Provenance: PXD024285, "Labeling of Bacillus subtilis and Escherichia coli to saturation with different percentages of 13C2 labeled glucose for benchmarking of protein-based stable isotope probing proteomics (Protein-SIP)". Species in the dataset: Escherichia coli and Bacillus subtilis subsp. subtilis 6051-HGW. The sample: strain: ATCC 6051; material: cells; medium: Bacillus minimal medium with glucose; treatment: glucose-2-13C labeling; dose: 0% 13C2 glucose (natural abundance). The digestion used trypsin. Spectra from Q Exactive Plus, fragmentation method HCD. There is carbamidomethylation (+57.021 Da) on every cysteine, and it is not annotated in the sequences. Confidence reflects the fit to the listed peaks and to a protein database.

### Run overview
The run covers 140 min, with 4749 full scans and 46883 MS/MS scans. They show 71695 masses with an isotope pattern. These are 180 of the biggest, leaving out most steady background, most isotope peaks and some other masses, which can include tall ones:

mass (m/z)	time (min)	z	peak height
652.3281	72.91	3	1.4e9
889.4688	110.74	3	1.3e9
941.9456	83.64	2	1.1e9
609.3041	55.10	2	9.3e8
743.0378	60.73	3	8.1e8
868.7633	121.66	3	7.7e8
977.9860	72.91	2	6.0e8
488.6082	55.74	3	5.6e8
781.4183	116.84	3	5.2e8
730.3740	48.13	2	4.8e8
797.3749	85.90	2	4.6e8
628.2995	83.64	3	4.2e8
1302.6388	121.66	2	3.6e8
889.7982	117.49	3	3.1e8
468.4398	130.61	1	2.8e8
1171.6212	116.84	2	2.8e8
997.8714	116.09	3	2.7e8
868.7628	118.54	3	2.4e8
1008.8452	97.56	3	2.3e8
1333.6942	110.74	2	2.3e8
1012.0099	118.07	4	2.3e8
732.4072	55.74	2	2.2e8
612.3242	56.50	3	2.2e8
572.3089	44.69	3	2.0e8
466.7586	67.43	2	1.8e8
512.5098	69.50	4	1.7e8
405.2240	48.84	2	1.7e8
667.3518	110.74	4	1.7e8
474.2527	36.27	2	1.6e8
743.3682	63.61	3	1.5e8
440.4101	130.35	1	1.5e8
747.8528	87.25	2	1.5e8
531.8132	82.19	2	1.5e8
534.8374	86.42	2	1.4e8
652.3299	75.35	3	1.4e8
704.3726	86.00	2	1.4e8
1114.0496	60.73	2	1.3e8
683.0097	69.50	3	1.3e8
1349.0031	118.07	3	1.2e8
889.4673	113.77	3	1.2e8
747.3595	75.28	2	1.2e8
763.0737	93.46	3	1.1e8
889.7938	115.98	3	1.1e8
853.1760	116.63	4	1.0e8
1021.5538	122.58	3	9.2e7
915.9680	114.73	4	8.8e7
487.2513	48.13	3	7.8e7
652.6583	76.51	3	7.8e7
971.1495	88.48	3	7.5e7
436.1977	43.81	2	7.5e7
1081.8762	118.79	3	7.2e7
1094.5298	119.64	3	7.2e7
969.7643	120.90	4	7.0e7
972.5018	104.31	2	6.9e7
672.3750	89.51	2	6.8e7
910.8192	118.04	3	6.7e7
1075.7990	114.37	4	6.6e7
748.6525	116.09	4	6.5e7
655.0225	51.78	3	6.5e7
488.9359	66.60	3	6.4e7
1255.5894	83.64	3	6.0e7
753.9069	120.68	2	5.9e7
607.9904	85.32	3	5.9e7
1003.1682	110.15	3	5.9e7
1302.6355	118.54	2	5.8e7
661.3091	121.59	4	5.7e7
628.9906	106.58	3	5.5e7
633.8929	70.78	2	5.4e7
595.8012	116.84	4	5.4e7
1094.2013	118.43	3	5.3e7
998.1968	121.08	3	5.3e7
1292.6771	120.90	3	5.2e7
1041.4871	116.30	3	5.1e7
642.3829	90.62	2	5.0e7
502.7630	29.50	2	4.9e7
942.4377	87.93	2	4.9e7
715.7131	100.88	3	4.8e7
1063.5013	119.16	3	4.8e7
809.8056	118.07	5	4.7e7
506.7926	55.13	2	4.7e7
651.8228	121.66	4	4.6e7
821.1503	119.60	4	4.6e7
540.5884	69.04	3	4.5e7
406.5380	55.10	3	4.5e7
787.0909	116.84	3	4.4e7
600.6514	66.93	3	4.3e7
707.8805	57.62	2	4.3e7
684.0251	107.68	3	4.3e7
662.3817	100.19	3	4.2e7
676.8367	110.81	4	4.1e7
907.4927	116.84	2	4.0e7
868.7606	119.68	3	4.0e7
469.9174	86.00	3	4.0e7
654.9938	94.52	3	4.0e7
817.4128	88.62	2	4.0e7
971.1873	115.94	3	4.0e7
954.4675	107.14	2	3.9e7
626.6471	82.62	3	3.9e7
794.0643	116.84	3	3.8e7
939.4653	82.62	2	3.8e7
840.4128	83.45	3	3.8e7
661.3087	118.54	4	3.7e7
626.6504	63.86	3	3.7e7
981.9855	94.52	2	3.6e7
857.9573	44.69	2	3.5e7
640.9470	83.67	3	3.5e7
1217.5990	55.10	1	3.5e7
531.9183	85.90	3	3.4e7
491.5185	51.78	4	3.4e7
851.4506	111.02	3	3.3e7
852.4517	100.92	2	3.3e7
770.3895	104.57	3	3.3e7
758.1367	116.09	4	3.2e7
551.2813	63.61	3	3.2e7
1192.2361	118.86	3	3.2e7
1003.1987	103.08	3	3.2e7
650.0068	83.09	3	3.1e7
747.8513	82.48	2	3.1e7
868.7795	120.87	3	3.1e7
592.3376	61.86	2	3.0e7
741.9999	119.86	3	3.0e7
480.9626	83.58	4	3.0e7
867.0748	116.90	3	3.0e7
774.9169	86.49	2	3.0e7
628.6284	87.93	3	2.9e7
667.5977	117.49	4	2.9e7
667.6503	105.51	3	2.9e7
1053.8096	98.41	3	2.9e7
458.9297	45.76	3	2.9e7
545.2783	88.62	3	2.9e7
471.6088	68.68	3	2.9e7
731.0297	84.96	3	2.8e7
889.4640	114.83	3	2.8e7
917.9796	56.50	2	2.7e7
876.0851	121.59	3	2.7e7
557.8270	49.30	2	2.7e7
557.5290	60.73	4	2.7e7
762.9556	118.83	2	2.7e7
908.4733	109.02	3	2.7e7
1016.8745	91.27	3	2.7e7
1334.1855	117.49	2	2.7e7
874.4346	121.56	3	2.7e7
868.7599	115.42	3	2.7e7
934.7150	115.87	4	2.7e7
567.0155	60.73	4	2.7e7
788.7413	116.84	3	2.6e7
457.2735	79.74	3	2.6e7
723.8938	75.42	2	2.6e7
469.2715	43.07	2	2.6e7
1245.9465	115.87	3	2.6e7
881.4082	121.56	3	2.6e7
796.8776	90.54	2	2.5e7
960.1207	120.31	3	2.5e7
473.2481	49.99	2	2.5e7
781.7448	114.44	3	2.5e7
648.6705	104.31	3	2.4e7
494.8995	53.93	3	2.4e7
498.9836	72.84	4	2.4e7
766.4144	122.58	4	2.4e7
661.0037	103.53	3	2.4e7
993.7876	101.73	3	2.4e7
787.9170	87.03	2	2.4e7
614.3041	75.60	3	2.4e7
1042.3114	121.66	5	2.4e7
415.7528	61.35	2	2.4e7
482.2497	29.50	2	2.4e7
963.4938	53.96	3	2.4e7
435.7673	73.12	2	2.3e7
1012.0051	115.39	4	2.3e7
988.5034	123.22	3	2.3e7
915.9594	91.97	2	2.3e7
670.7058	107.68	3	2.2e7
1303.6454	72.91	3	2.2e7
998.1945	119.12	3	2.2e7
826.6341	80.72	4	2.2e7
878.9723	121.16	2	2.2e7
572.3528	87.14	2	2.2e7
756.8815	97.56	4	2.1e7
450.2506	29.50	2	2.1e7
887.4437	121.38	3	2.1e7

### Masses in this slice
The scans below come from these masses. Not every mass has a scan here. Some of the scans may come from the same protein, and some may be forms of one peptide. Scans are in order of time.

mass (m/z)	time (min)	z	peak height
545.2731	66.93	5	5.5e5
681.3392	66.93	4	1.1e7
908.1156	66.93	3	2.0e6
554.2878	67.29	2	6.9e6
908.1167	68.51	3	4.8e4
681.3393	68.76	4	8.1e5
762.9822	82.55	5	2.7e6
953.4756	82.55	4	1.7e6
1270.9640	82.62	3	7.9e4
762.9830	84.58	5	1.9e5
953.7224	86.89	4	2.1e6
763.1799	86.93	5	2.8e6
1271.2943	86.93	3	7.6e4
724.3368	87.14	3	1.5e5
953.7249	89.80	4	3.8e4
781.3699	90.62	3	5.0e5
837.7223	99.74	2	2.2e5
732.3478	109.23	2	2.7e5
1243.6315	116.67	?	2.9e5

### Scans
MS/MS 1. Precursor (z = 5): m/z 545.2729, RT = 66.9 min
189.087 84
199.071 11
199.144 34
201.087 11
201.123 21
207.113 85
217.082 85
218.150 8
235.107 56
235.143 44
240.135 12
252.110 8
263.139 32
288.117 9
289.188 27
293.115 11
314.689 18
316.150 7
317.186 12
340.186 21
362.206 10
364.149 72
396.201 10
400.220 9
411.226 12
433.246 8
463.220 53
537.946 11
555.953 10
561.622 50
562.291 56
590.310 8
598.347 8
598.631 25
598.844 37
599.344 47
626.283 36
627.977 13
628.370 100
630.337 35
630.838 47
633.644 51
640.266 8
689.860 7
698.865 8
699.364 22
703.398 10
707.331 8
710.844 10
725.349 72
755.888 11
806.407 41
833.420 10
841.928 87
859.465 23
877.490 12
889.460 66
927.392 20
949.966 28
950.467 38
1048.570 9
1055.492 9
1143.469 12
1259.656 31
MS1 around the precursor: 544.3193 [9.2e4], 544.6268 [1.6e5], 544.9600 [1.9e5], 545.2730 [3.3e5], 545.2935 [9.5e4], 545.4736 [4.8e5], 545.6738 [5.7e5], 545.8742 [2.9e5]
Fragment assignments: 218.150: y2+ | 289.188: y3+ | 628.370: y6+ | 314.689: y6++ | 1048.570: y9+ | 1259.656: y11+ | 630.337: y11++ | 698.865: y12++ | 755.888: y13++ | 806.407: y14++ | 537.946: y14+++ | 841.928: y15++ | 561.622: y15+++ | 949.966: y17++ | 633.644: y17+++ | 199.144: b2+ | 362.206: b3+ | 433.246: b4+ | 562.291: b5+ | 725.349: b6+ | 201.123: y2-NH3+ | 400.220: y4-H2O+ | 689.860: y12-H2O++ | 833.420: y15-NH3++ | 707.331: b6-H2O+ | 189.087: internal SE-CO | 199.071: internal SE-H2O | 201.087: internal AE | 207.113: internal YA-CO | 217.082: internal SE | 235.107: internal YA | 235.143: internal VY-CO | 252.110: internal NH | 263.139: internal VY | 288.117: internal SEA | 293.115: internal EY | 340.186: internal PIE | 364.149: internal YAE | 411.226: internal PIEA | 463.220: internal VYAE | 630.838: y11++ M+1 | 950.467: y17++ M+1
First choice: VVYAEYVSEATNHPNYEKPIEAAK [confident, 99%]
From: Thiol peroxidase (tpx, P80864)
Likely co-fragmented peptide: SLDAINELSK, 2+, precursor 545.29. Ions: 316.150: b3+ | 590.310: y5+ | 703.398: y6+ | 889.460: y8+

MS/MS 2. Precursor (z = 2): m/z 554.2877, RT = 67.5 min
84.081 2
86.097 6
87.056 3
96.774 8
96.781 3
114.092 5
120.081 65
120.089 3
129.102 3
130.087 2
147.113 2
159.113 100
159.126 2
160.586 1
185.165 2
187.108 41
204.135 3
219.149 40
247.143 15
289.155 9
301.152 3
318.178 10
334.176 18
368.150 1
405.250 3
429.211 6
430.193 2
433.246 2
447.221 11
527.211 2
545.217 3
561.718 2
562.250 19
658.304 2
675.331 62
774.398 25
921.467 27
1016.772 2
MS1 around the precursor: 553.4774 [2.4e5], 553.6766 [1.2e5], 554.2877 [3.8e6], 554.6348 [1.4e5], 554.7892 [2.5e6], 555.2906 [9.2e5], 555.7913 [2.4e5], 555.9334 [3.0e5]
Fragment assignments: 147.113: y1+ | 204.135: y2+ | 318.178: y3+ | 447.221: y4+ | 562.250: y5+ | 675.331: y6+ | 774.398: y7+ | 921.467: y8+ | 187.108: b2+ | 334.176: b3+ | 433.246: b4+ | 129.102: y1-H2O+ | 130.087: y1-NH3+ | 301.152: y3-NH3+ | 429.211: y4-H2O+ | 430.193: y4-NH3+ | 545.217: y5-NH3+ | 658.304: y6-NH3+ | 159.113: a2+ | 405.250: a4+ | 219.149: internal VF-CO | 247.143: internal VF | 84.081: imm. K-NH3 | 86.097: imm. L/I | 87.056: imm. N | 120.081: imm. F
First choice: SVFVLDENGK [confident, 99%]
From: Thiol peroxidase (tpx, P80864)

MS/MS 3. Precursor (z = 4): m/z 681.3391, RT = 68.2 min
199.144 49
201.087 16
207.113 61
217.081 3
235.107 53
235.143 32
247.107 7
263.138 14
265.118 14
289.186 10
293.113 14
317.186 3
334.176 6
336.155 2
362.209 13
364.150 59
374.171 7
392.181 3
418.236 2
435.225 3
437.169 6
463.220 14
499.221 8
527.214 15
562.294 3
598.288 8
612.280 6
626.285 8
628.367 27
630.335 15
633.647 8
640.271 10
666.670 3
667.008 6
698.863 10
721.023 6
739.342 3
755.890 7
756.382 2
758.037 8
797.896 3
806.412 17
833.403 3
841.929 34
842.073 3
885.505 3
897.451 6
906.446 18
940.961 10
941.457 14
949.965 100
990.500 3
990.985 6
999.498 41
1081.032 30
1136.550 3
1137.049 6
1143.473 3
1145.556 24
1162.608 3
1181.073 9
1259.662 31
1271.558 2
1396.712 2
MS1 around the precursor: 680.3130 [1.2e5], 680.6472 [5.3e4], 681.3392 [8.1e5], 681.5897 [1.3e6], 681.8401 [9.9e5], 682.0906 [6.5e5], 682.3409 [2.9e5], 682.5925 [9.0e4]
The same neutral mass as scan 1, in a different charge state. Shared peaks include scan 1's y11+, y11++, y12++, y13++, y14++, y15++, y17++ and y17+++.
Fragment assignments: 289.186: y3+ | 628.367: y6+ | 885.505: y8+ | 1162.608: y10+ | 1259.662: y11+ | 630.335: y11++ | 1396.712: y12+ | 698.863: y12++ | 755.890: y13++ | 806.412: y14++ | 841.929: y15++ | 906.446: y16++ | 949.965: y17++ | 633.647: y17+++ | 999.498: y18++ | 666.670: y18+++ | 1081.032: y19++ | 721.023: y19+++ | 1145.556: y20++ | 1181.073: y21++ | 842.073: y22+++ | 199.144: b2+ | 362.209: b3+ | 562.294: b5+ | 797.896: y14-NH3++ | 897.451: y16-H2O++ | 940.961: y17-H2O++ | 941.457: y17-NH3++ | 990.500: y18-H2O++ | 990.985: y18-NH3++ | 1136.550: y20-H2O++ | 1137.049: y20-NH3++ | 201.087: internal AE | 207.113: internal YA-CO | 217.081: internal SE | 235.107: internal YA | 235.143: internal VY-CO | 263.138: internal VY | 265.118: internal EY-CO | 293.113: internal EY | 334.176: internal VYA | 364.150: internal YAE | 374.171: internal EYV-H2O | 392.181: internal EYV | 463.220: internal VYAE | 527.214: internal YAEY | 667.008: y18+++ M+1
First choice: VVYAEYVSEATNHPNYEKPIEAAK [confident, 99%]
From: Thiol peroxidase (tpx, P80864)

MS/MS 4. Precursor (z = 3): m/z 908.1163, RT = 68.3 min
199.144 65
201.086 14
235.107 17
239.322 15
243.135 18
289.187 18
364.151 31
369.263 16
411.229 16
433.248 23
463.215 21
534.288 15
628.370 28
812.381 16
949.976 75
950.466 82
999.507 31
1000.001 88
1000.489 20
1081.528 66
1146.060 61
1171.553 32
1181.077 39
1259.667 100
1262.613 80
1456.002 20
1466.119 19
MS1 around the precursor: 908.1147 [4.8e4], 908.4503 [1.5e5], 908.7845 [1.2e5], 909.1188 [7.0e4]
The same neutral mass as scan 3, in a different charge state and at about the same time. Recurring here: scan 3's b2+, y3+, y6+, y11+, y17++, y18++ and y21++.
Fragment assignments: 289.187: y3+ | 628.370: y6+ | 1259.667: y11+ | 949.976: y17++ | 999.507: y18++ | 1181.077: y21++ | 1262.613: y22++ | 199.144: b2+ | 433.248: b4+ | 201.086: internal AE | 235.107: internal YA | 243.135: internal IE | 364.151: internal YAE | 411.229: internal PIEA
First choice: VVYAEYVSEATNHPNYEKPIEAAK [fairly confident, 90%]
From: Thiol peroxidase (tpx, P80864)

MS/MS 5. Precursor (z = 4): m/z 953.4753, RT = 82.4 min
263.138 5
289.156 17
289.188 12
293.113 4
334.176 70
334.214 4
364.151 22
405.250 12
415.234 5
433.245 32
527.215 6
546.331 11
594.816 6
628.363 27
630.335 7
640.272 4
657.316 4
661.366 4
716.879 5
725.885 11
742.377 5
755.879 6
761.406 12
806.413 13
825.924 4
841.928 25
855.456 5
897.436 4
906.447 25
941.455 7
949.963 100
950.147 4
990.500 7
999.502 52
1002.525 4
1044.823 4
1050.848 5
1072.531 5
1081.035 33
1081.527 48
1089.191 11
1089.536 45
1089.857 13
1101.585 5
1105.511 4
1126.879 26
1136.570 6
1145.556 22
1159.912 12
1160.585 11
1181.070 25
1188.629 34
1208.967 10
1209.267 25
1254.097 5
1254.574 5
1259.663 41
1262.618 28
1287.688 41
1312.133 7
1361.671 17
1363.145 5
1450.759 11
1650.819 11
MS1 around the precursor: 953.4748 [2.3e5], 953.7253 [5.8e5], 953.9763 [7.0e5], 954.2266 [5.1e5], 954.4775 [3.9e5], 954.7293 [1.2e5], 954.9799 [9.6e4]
Against scan 1, this peptide measures about 1088.54 Da heavier. Shared peaks include scan 1's y3+, y6+, y11+, y11++, y13++, y14++, y15++ and y17++. Shifted by that mass: scan 1's b2+ to 1287.688 (b12+ here), b3+ to 1450.759 (b13+ here), b5+ to 1650.819 (b15+ here).
Fragment assignments: 289.188: y3+ | 628.363: y6+ | 1259.663: y11+ | 630.335: y11++ | 755.879: y13++ | 806.413: y14++ | 841.928: y15++ | 906.447: y16++ | 949.963: y17++ | 999.502: y18++ | 1081.035: y19++ | 1145.556: y20++ | 1181.070: y21++ | 1262.618: y22++ | 1312.133: y23++ | 1361.671: y24++ | 1050.848: y28+++ | 1089.191: y29+++ | 1126.879: y30+++ | 1159.912: y31+++ | 334.176: b3+ | 433.245: b4+ | 546.331: b5+ | 661.366: b6+ | 1188.629: b11+ | 594.816: b11++ | 1287.688: b12+ | 1450.759: b13+ | 725.885: b13++ | 761.406: b14++ | 1650.819: b15+ | 825.924: b15++ | 897.436: y16-H2O++ | 941.455: y17-NH3++ | 990.500: y18-H2O++ | 1254.097: y22-NH3++ | 415.234: b4-H2O+ | 1072.531: b10-NH3+ | 716.879: b13-H2O++ | 405.250: a4+ | 263.138: internal VY | 293.113: internal EY | 364.151: internal YAE | 527.215: internal YAEY | 1081.527: y19++ M+1
First choice: SVFVLDENGKVVYAEYVSEATNHPNYEKPIEAAK [confident, 99%]
From: Thiol peroxidase (tpx, P80864)

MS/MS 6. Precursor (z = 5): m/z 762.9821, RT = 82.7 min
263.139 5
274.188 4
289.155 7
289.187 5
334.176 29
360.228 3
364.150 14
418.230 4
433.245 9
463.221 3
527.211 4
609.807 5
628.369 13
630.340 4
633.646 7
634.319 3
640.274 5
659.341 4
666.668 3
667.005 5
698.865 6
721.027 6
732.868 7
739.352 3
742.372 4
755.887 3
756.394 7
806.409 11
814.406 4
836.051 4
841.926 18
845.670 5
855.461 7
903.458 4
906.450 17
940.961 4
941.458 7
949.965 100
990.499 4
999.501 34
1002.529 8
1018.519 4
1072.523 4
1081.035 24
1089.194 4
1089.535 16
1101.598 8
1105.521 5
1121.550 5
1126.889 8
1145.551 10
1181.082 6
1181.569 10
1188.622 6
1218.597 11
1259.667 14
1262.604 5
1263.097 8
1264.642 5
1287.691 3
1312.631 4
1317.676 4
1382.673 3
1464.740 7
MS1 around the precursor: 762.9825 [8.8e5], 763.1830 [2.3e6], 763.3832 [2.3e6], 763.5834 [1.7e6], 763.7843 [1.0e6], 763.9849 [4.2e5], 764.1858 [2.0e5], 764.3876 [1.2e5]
The same neutral mass as scan 5, at another charge and at about the same time. The peaks in common include that scan's y17++, y18++, y19++, y20++, y21++, y22++, y29+++ and y30+++.
Fragment assignments: 289.187: y3+ | 418.230: y4+ | 628.369: y6+ | 1259.667: y11+ | 630.340: y11++ | 698.865: y12++ | 755.887: y13++ | 806.409: y14++ | 841.926: y15++ | 906.450: y16++ | 949.965: y17++ | 633.646: y17+++ | 999.501: y18++ | 666.668: y18+++ | 1081.035: y19++ | 721.027: y19+++ | 1145.551: y20++ | 1181.082: y21++ | 1262.604: y22++ | 1089.194: y29+++ | 1126.889: y30+++ | 334.176: b3+ | 433.245: b4+ | 1188.622: b11+ | 1287.691: b12+ | 940.961: y17-H2O++ | 941.458: y17-NH3++ | 990.499: y18-H2O++ | 1072.523: b10-NH3+ | 263.139: internal VY | 360.228: internal FVL | 364.150: internal YAE | 463.221: internal VYAE | 527.211: internal YAEY | 667.005: y18+++ M+1 | 1089.535: y29+++ M+1 | 1263.097: y22++ M+1
First choice: SVFVLDENGKVVYAEYVSEATNHPNYEKPIEAAK [confident, 99%]
From: Thiol peroxidase (tpx, P80864)

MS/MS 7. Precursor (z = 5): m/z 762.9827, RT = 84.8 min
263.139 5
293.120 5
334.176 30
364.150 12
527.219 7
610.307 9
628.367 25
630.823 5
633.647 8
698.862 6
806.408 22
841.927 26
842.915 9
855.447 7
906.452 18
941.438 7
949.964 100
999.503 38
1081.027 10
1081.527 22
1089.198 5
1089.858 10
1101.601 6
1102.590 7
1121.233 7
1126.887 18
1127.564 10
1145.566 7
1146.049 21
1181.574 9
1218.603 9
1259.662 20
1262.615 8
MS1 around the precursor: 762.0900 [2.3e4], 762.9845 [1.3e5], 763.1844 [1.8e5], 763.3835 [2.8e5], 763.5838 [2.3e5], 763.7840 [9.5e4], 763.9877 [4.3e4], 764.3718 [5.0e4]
Same precursor as scan 6, but 2 min later. Recurring here: scan 6's y17++, y17+++, y18++, y19++, y20++, y22++, y29+++ and y30+++.
Fragment assignments: 628.367: y6+ | 1259.662: y11+ | 698.862: y12++ | 806.408: y14++ | 841.927: y15++ | 906.452: y16++ | 949.964: y17++ | 633.647: y17+++ | 999.503: y18++ | 1081.027: y19++ | 1145.566: y20++ | 1262.615: y22++ | 1089.198: y29+++ | 1126.887: y30+++ | 334.176: b3+ | 941.438: y17-NH3++ | 263.139: internal VY | 364.150: internal YAE | 1081.527: y19++ M+1
First choice: SVFVLDENGKVVYAEYVSEATNHPNYEKPIEAAK [fairly confident, 90%]
From: Thiol peroxidase (tpx, P80864)

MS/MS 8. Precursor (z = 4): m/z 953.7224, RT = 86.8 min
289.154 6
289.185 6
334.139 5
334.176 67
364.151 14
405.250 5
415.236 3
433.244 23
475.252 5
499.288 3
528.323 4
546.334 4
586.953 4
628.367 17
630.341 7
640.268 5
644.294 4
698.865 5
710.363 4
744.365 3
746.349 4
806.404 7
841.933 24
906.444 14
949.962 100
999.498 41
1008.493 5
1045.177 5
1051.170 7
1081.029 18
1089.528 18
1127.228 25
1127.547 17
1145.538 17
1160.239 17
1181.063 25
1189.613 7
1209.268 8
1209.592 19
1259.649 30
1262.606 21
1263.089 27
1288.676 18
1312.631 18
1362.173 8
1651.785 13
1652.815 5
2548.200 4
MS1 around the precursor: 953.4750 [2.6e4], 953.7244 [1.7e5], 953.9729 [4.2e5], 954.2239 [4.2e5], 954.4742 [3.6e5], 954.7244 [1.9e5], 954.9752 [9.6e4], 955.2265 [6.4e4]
Relative to scan 7, the neutral mass is about 0.98 Da heavier. Shared peaks include scan 7's y12++, y14++, y15++, y16++, y17++, y18++, y19++ and y22++. Moved by the same mass, divided by the ion's charge: that scan's y29+++ to 1089.528, y30+++ to 1127.228.
Fragment assignments: 289.185: y3+ | 628.367: y6+ | 1259.649: y11+ | 630.341: y11++ | 698.865: y12++ | 806.404: y14++ | 841.933: y15++ | 906.444: y16++ | 949.962: y17++ | 999.498: y18++ | 1081.029: y19++ | 1145.538: y20++ | 1181.063: y21++ | 1262.606: y22++ | 1051.170: y28+++ | 1089.528: y29+++ | 1127.228: y30+++ | 1160.239: y31+++ | 1209.268: y32+++ | 334.176: b3+ | 433.244: b4+ | 546.334: b5+ | 1189.613: b11+ | 1288.676: b12+ | 415.236: b4-H2O+ | 528.323: b5-H2O+ | 405.250: a4+ | 364.151: internal YAE | 475.252: internal FVLD
First choice: SVFVLDEN[Deamidated]GKVVYAEYVSEATNHPNYEKPIEAAK [leaning, 80%]; or another sequence or form [doubtful, 20%]
From: Thiol peroxidase (tpx, P80864), if the peptide is right

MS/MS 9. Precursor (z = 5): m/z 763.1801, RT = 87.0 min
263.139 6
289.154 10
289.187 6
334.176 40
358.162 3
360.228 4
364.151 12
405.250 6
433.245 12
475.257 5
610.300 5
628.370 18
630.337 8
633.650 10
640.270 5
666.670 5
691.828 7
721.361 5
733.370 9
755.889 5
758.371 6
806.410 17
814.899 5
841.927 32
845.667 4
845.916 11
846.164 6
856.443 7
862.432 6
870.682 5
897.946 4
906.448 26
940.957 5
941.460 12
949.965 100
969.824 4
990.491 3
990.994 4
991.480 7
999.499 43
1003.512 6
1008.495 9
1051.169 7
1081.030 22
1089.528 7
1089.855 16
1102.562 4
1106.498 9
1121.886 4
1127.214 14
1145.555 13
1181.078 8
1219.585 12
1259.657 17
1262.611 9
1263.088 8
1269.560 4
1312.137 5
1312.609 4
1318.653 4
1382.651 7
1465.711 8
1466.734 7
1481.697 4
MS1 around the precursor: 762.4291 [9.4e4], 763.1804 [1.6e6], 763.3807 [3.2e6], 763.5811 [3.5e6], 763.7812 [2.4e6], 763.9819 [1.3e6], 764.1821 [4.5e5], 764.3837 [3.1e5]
Against scan 7, the neutral mass is about 0.99 Da heavier. The peaks in common include that scan's y15++, y16++, y17++, y17+++, y18++, y19++, y20++ and y22++. Shifted by that mass, divided by the ion's charge: scan 7's y29+++ to 1089.528, y30+++ to 1127.214.
Fragment assignments: 289.187: y3+ | 628.370: y6+ | 1259.657: y11+ | 630.337: y11++ | 755.889: y13++ | 806.410: y14++ | 841.927: y15++ | 906.448: y16++ | 949.965: y17++ | 633.650: y17+++ | 999.499: y18++ | 666.670: y18+++ | 1081.030: y19++ | 1145.555: y20++ | 1181.078: y21++ | 1262.611: y22++ | 1312.137: y23++ | 969.824: y26+++ | 1051.169: y28+++ | 1089.528: y29+++ | 1127.214: y30+++ | 334.176: b3+ | 433.245: b4+ | 1382.651: b25++ | 897.946: y16-NH3++ | 940.957: y17-H2O++ | 941.460: y17-NH3++ | 990.491: y18-H2O++ | 990.994: y18-NH3++ | 405.250: a4+ | 263.139: internal VY | 358.162: internal LDE | 360.228: internal FVL | 364.151: internal YAE | 475.257: internal FVLD | 1089.855: y29+++ M+1
First choice: SVFVLDEN[Deamidated]GKVVYAEYVSEATNHPNYEKPIEAAK [leaning, 80%]; or another sequence or form [doubtful, 20%]
From: Thiol peroxidase (tpx, P80864), if the peptide is right

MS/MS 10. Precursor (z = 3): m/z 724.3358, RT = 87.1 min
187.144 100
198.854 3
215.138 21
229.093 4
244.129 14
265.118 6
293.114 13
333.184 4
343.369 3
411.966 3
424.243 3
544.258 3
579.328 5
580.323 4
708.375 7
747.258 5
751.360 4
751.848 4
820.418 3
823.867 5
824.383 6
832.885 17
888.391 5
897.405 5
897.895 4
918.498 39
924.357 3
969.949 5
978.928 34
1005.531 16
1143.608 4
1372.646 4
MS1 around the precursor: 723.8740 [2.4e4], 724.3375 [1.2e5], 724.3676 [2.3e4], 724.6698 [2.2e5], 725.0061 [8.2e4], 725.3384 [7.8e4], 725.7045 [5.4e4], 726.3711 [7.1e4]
Fragment assignments: 333.184: y3+ | 579.328: y5+ | 708.375: y6+ | 918.498: y8+ | 1005.531: y9+ | 1372.646: y12+ | 751.360: y13++ | 832.885: y14++ | 897.405: y15++ | 978.928: y16++ | 215.138: b2+ | 823.867: y14-H2O++ | 824.383: y14-NH3++ | 888.391: y15-H2O++ | 187.144: a2+ | 265.118: internal YE-CO | 293.114: internal YE
First choice: TLYEYEDDHSPIEFVTGR [confident, 99%]
From: GTP pyrophosphokinase YjbM (yjbM, O31611)

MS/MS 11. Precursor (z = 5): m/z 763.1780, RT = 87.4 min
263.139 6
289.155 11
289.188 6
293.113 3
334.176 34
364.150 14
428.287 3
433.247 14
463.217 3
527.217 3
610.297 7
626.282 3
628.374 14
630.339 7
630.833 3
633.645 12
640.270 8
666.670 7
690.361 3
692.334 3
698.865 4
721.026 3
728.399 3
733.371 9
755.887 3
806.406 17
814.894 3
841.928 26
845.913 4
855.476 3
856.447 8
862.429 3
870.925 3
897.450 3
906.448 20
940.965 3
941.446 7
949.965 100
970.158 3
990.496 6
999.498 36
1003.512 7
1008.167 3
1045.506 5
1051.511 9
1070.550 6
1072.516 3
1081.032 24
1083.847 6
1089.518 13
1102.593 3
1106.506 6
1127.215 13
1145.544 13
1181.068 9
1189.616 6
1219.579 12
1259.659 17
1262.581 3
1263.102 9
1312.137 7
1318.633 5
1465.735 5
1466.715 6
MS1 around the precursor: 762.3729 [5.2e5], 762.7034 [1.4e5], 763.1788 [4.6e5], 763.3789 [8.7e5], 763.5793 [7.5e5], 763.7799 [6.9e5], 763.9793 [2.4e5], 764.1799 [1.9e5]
Relative to scan 7, the neutral mass is about 0.98 Da heavier. Shared peaks include that scan's y14++, y15++, y16++, y17++, y17+++, y18++, y19++ and y20++. Moved by the same mass, divided by the ion's charge: scan 7's y29+++ to 1089.518, y30+++ to 1127.215.
Fragment assignments: 289.188: y3+ | 628.374: y6+ | 1259.659: y11+ | 630.339: y11++ | 698.865: y12++ | 755.887: y13++ | 806.406: y14++ | 841.928: y15++ | 906.448: y16++ | 949.965: y17++ | 633.645: y17+++ | 999.498: y18++ | 666.670: y18+++ | 1081.032: y19++ | 721.026: y19+++ | 1145.544: y20++ | 1181.068: y21++ | 1312.137: y23++ | 1008.167: y27+++ | 1089.518: y29+++ | 1127.215: y30+++ | 334.176: b3+ | 433.247: b4+ | 1189.616: b11+ | 690.361: y12-NH3++ | 897.450: y16-H2O++ | 940.965: y17-H2O++ | 941.446: y17-NH3++ | 990.496: y18-H2O++ | 1072.516: b10-H2O+ | 263.139: internal VY | 293.113: internal EY | 364.150: internal YAE | 463.217: internal VYAE | 527.217: internal YAEY
First choice: SVFVLDEN[Deamidated]GKVVYAEYVSEATNHPNYEKPIEAAK [leaning, 70%]; or another sequence or form [doubtful, 30%]
From: Thiol peroxidase (tpx, P80864), if the peptide is right

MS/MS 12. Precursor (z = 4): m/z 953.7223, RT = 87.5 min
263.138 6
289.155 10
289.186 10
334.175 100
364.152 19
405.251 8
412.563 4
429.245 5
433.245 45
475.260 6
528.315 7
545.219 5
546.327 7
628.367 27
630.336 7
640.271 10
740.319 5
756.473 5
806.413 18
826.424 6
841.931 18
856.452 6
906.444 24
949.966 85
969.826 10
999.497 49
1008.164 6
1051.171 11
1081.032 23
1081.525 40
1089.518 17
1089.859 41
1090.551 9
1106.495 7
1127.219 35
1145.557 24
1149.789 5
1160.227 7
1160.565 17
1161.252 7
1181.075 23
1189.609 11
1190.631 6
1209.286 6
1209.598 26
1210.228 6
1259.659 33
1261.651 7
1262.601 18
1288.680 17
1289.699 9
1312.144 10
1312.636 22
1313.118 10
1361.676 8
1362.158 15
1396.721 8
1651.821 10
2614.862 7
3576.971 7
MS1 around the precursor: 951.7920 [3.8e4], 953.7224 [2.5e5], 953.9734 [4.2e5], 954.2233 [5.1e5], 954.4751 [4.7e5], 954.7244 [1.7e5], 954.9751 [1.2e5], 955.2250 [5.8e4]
Relative to scan 7, this peptide measures about 0.98 Da heavier. Shared peaks include that scan's y14++, y15++, y16++, y17++, y18++, y19++, y20++ and y22++. Shifted by that mass, divided by the ion's charge: that scan's y29+++ to 1089.518, y30+++ to 1127.219.
Fragment assignments: 289.186: y3+ | 628.367: y6+ | 756.473: y7+ | 1259.659: y11+ | 630.336: y11++ | 1396.721: y12+ | 806.413: y14++ | 841.931: y15++ | 906.444: y16++ | 949.966: y17++ | 999.497: y18++ | 1081.032: y19++ | 1145.557: y20++ | 1181.075: y21++ | 1262.601: y22++ | 1312.144: y23++ | 1361.676: y24++ | 969.826: y26+++ | 1008.164: y27+++ | 1051.171: y28+++ | 1089.518: y29+++ | 1127.219: y30+++ | 1160.227: y31+++ | 334.175: b3+ | 433.245: b4+ | 546.327: b5+ | 1090.551: b10+ | 1189.609: b11+ | 1288.680: b12+ | 1651.821: b15+ | 826.424: b15++ | 528.315: b5-H2O+ | 405.251: a4+ | 263.138: internal VY | 364.152: internal YAE | 1081.525: y19++ M+1 | 1089.859: y29+++ M+1 | 1160.565: y31+++ M+1 | 1312.636: y23++ M+1
First choice: SVFVLDEN[Deamidated]GKVVYAEYVSEATNHPNYEKPIEAAK [fairly confident, 90%]
From: Thiol peroxidase (tpx, P80864)

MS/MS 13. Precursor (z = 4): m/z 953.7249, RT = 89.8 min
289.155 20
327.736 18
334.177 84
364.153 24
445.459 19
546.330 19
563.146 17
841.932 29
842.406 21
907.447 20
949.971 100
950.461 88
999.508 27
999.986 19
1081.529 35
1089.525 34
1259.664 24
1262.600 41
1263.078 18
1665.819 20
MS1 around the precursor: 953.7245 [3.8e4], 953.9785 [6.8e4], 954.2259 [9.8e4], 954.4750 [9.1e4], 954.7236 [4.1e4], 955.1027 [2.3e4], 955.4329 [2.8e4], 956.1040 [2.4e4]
Fragment assignments: 1259.664: y11+ | 841.932: y15++ | 949.971: y17++ | 999.508: y18++ | 1262.600: y22++ | 1089.525: y29+++ | 334.177: b3+ | 546.330: b5+ | 1665.819: y15-NH3+ | 364.153: internal YAE
First choice: SVFVLDEN[Deamidated]GKVVYAEYVSEATNHPNYEKPIEAAK [doubtful, 30%]; or SVFVLDENGKVVYAEYVSEATNHPNYEKPIEAAK at M+1 [doubtful, 20%]; or SVFVLDENGKVVYAEYVSEATN[Deamidated]HPNYEKPIEAAK [doubtful, 10%]; or another sequence or form [tentative, 40%]
From: Thiol peroxidase (tpx, P80864), if the peptide is right

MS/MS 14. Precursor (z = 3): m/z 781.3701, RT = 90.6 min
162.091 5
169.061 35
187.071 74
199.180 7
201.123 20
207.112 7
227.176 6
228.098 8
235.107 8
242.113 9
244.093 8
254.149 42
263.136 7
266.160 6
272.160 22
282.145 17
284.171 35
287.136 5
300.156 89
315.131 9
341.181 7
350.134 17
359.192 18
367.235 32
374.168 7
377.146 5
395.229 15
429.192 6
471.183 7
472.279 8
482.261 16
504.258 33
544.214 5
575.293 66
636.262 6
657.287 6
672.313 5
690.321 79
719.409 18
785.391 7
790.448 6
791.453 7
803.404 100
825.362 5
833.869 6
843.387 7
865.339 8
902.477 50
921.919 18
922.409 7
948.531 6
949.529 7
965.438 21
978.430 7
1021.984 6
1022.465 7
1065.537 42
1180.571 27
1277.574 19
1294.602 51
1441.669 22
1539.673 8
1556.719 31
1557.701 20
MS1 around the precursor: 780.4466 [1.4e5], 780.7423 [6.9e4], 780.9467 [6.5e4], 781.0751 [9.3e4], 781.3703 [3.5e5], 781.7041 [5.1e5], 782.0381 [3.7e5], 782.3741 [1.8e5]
Fragment assignments: 284.171: y2+ | 504.258: y4+ | 575.293: y5+ | 690.321: y6+ | 803.404: y7+ | 902.477: y8+ | 1065.537: y9+ | 1180.571: y10+ | 1294.602: y11+ | 1441.669: y12+ | 1556.719: y13+ | 921.919: y16++ | 965.438: y17++ | 1021.984: y18++ | 187.071: b2+ | 300.156: b3+ | 1277.574: b12+ | 1539.673: b14+ | 266.160: y2-H2O+ | 672.313: y6-H2O+ | 785.391: y7-H2O+ | 833.869: y14-H2O++ | 169.061: b2-H2O+ | 282.145: b3-H2O+ | 395.229: b4-H2O+ | 482.261: b5-H2O+ | 272.160: a3+ | 199.180: internal II-CO | 201.123: internal IS | 227.176: internal II | 244.093: internal QD | 287.136: internal SAQ | 315.131: internal AQD | 359.192: internal ISSA | 374.168: internal SSAQ | 377.146: internal DFN | 429.192: internal AGYH
First choice: EGIISSAQDFNDYVIDAGYHK [confident, 99%]
From: Uncharacterized protein YqzC (yqzC, O32023)

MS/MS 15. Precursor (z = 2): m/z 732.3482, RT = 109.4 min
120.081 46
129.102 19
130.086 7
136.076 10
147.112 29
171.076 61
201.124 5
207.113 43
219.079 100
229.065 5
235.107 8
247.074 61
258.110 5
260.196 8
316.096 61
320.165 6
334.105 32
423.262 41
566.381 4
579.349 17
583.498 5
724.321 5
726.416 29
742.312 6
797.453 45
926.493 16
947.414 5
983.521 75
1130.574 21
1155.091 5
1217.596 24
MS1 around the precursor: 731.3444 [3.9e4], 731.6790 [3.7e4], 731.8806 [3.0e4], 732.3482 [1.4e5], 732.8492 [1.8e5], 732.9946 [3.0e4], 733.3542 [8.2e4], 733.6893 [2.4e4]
Fragment assignments: 147.112: y1+ | 260.196: y2+ | 423.262: y3+ | 579.349: y5+ | 726.416: y6+ | 797.453: y7+ | 926.493: y8+ | 983.521: y9+ | 247.074: b2+ | 334.105: b3+ | 129.102: y1-H2O+ | 130.086: y1-NH3+ | 229.065: b2-H2O+ | 316.096: b3-H2O+ | 219.079: a2+ | 207.113: internal SF-CO | 235.107: internal SF | 258.110: internal GEA | 120.081: imm. F | 136.076: imm. Y
First choice: DMSFGEAFGVYIK [confident, 99%]
From: Thiol peroxidase (tpx, P80864)

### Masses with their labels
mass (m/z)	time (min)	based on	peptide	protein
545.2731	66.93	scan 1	VVYAEYVSEATNHPNYEKPIEAAK	tpx
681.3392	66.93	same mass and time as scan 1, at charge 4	VVYAEYVSEATNHPNYEKPIEAAK	tpx
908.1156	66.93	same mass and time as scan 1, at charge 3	VVYAEYVSEATNHPNYEKPIEAAK	tpx
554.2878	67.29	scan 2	SVFVLDENGK	tpx
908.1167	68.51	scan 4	VVYAEYVSEATNHPNYEKPIEAAK	tpx
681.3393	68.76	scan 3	VVYAEYVSEATNHPNYEKPIEAAK	tpx
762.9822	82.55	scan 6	SVFVLDENGKVVYAEYVSEATNHPNYEKPIEAAK	tpx
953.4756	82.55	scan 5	SVFVLDENGKVVYAEYVSEATNHPNYEKPIEAAK	tpx
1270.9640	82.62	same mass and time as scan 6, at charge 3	SVFVLDENGKVVYAEYVSEATNHPNYEKPIEAAK	tpx
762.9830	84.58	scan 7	SVFVLDENGKVVYAEYVSEATNHPNYEKPIEAAK	tpx
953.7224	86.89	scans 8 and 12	SVFVLDEN[Deamidated]GKVVYAEYVSEATNHPNYEKPIEAAK	tpx
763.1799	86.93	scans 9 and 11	SVFVLDEN[Deamidated]GKVVYAEYVSEATNHPNYEKPIEAAK (uncertain)	tpx, if the peptide is right
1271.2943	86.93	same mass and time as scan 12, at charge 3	SVFVLDEN[Deamidated]GKVVYAEYVSEATNHPNYEKPIEAAK	tpx
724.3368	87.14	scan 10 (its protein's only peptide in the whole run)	TLYEYEDDHSPIEFVTGR	yjbM (rests on one peptide)
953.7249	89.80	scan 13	SVFVLDEN[Deamidated]GKVVYAEYVSEATNHPNYEKPIEAAK (only a guess)	tpx, if the peptide is right
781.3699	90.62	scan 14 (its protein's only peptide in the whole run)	EGIISSAQDFNDYVIDAGYHK	yqzC (rests on one peptide)
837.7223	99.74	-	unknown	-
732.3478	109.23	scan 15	DMSFGEAFGVYIK	tpx
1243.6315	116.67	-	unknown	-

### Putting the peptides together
- Scans 1, 2, 3, 4, 5, 6, 7, 12 and 15: 4 peptides of Thiol peroxidase (tpx, P80864). These scans cover residues 110-122 and 130-163 of its 167 residues. Scans 8, 9, 11 and 13 may belong here too.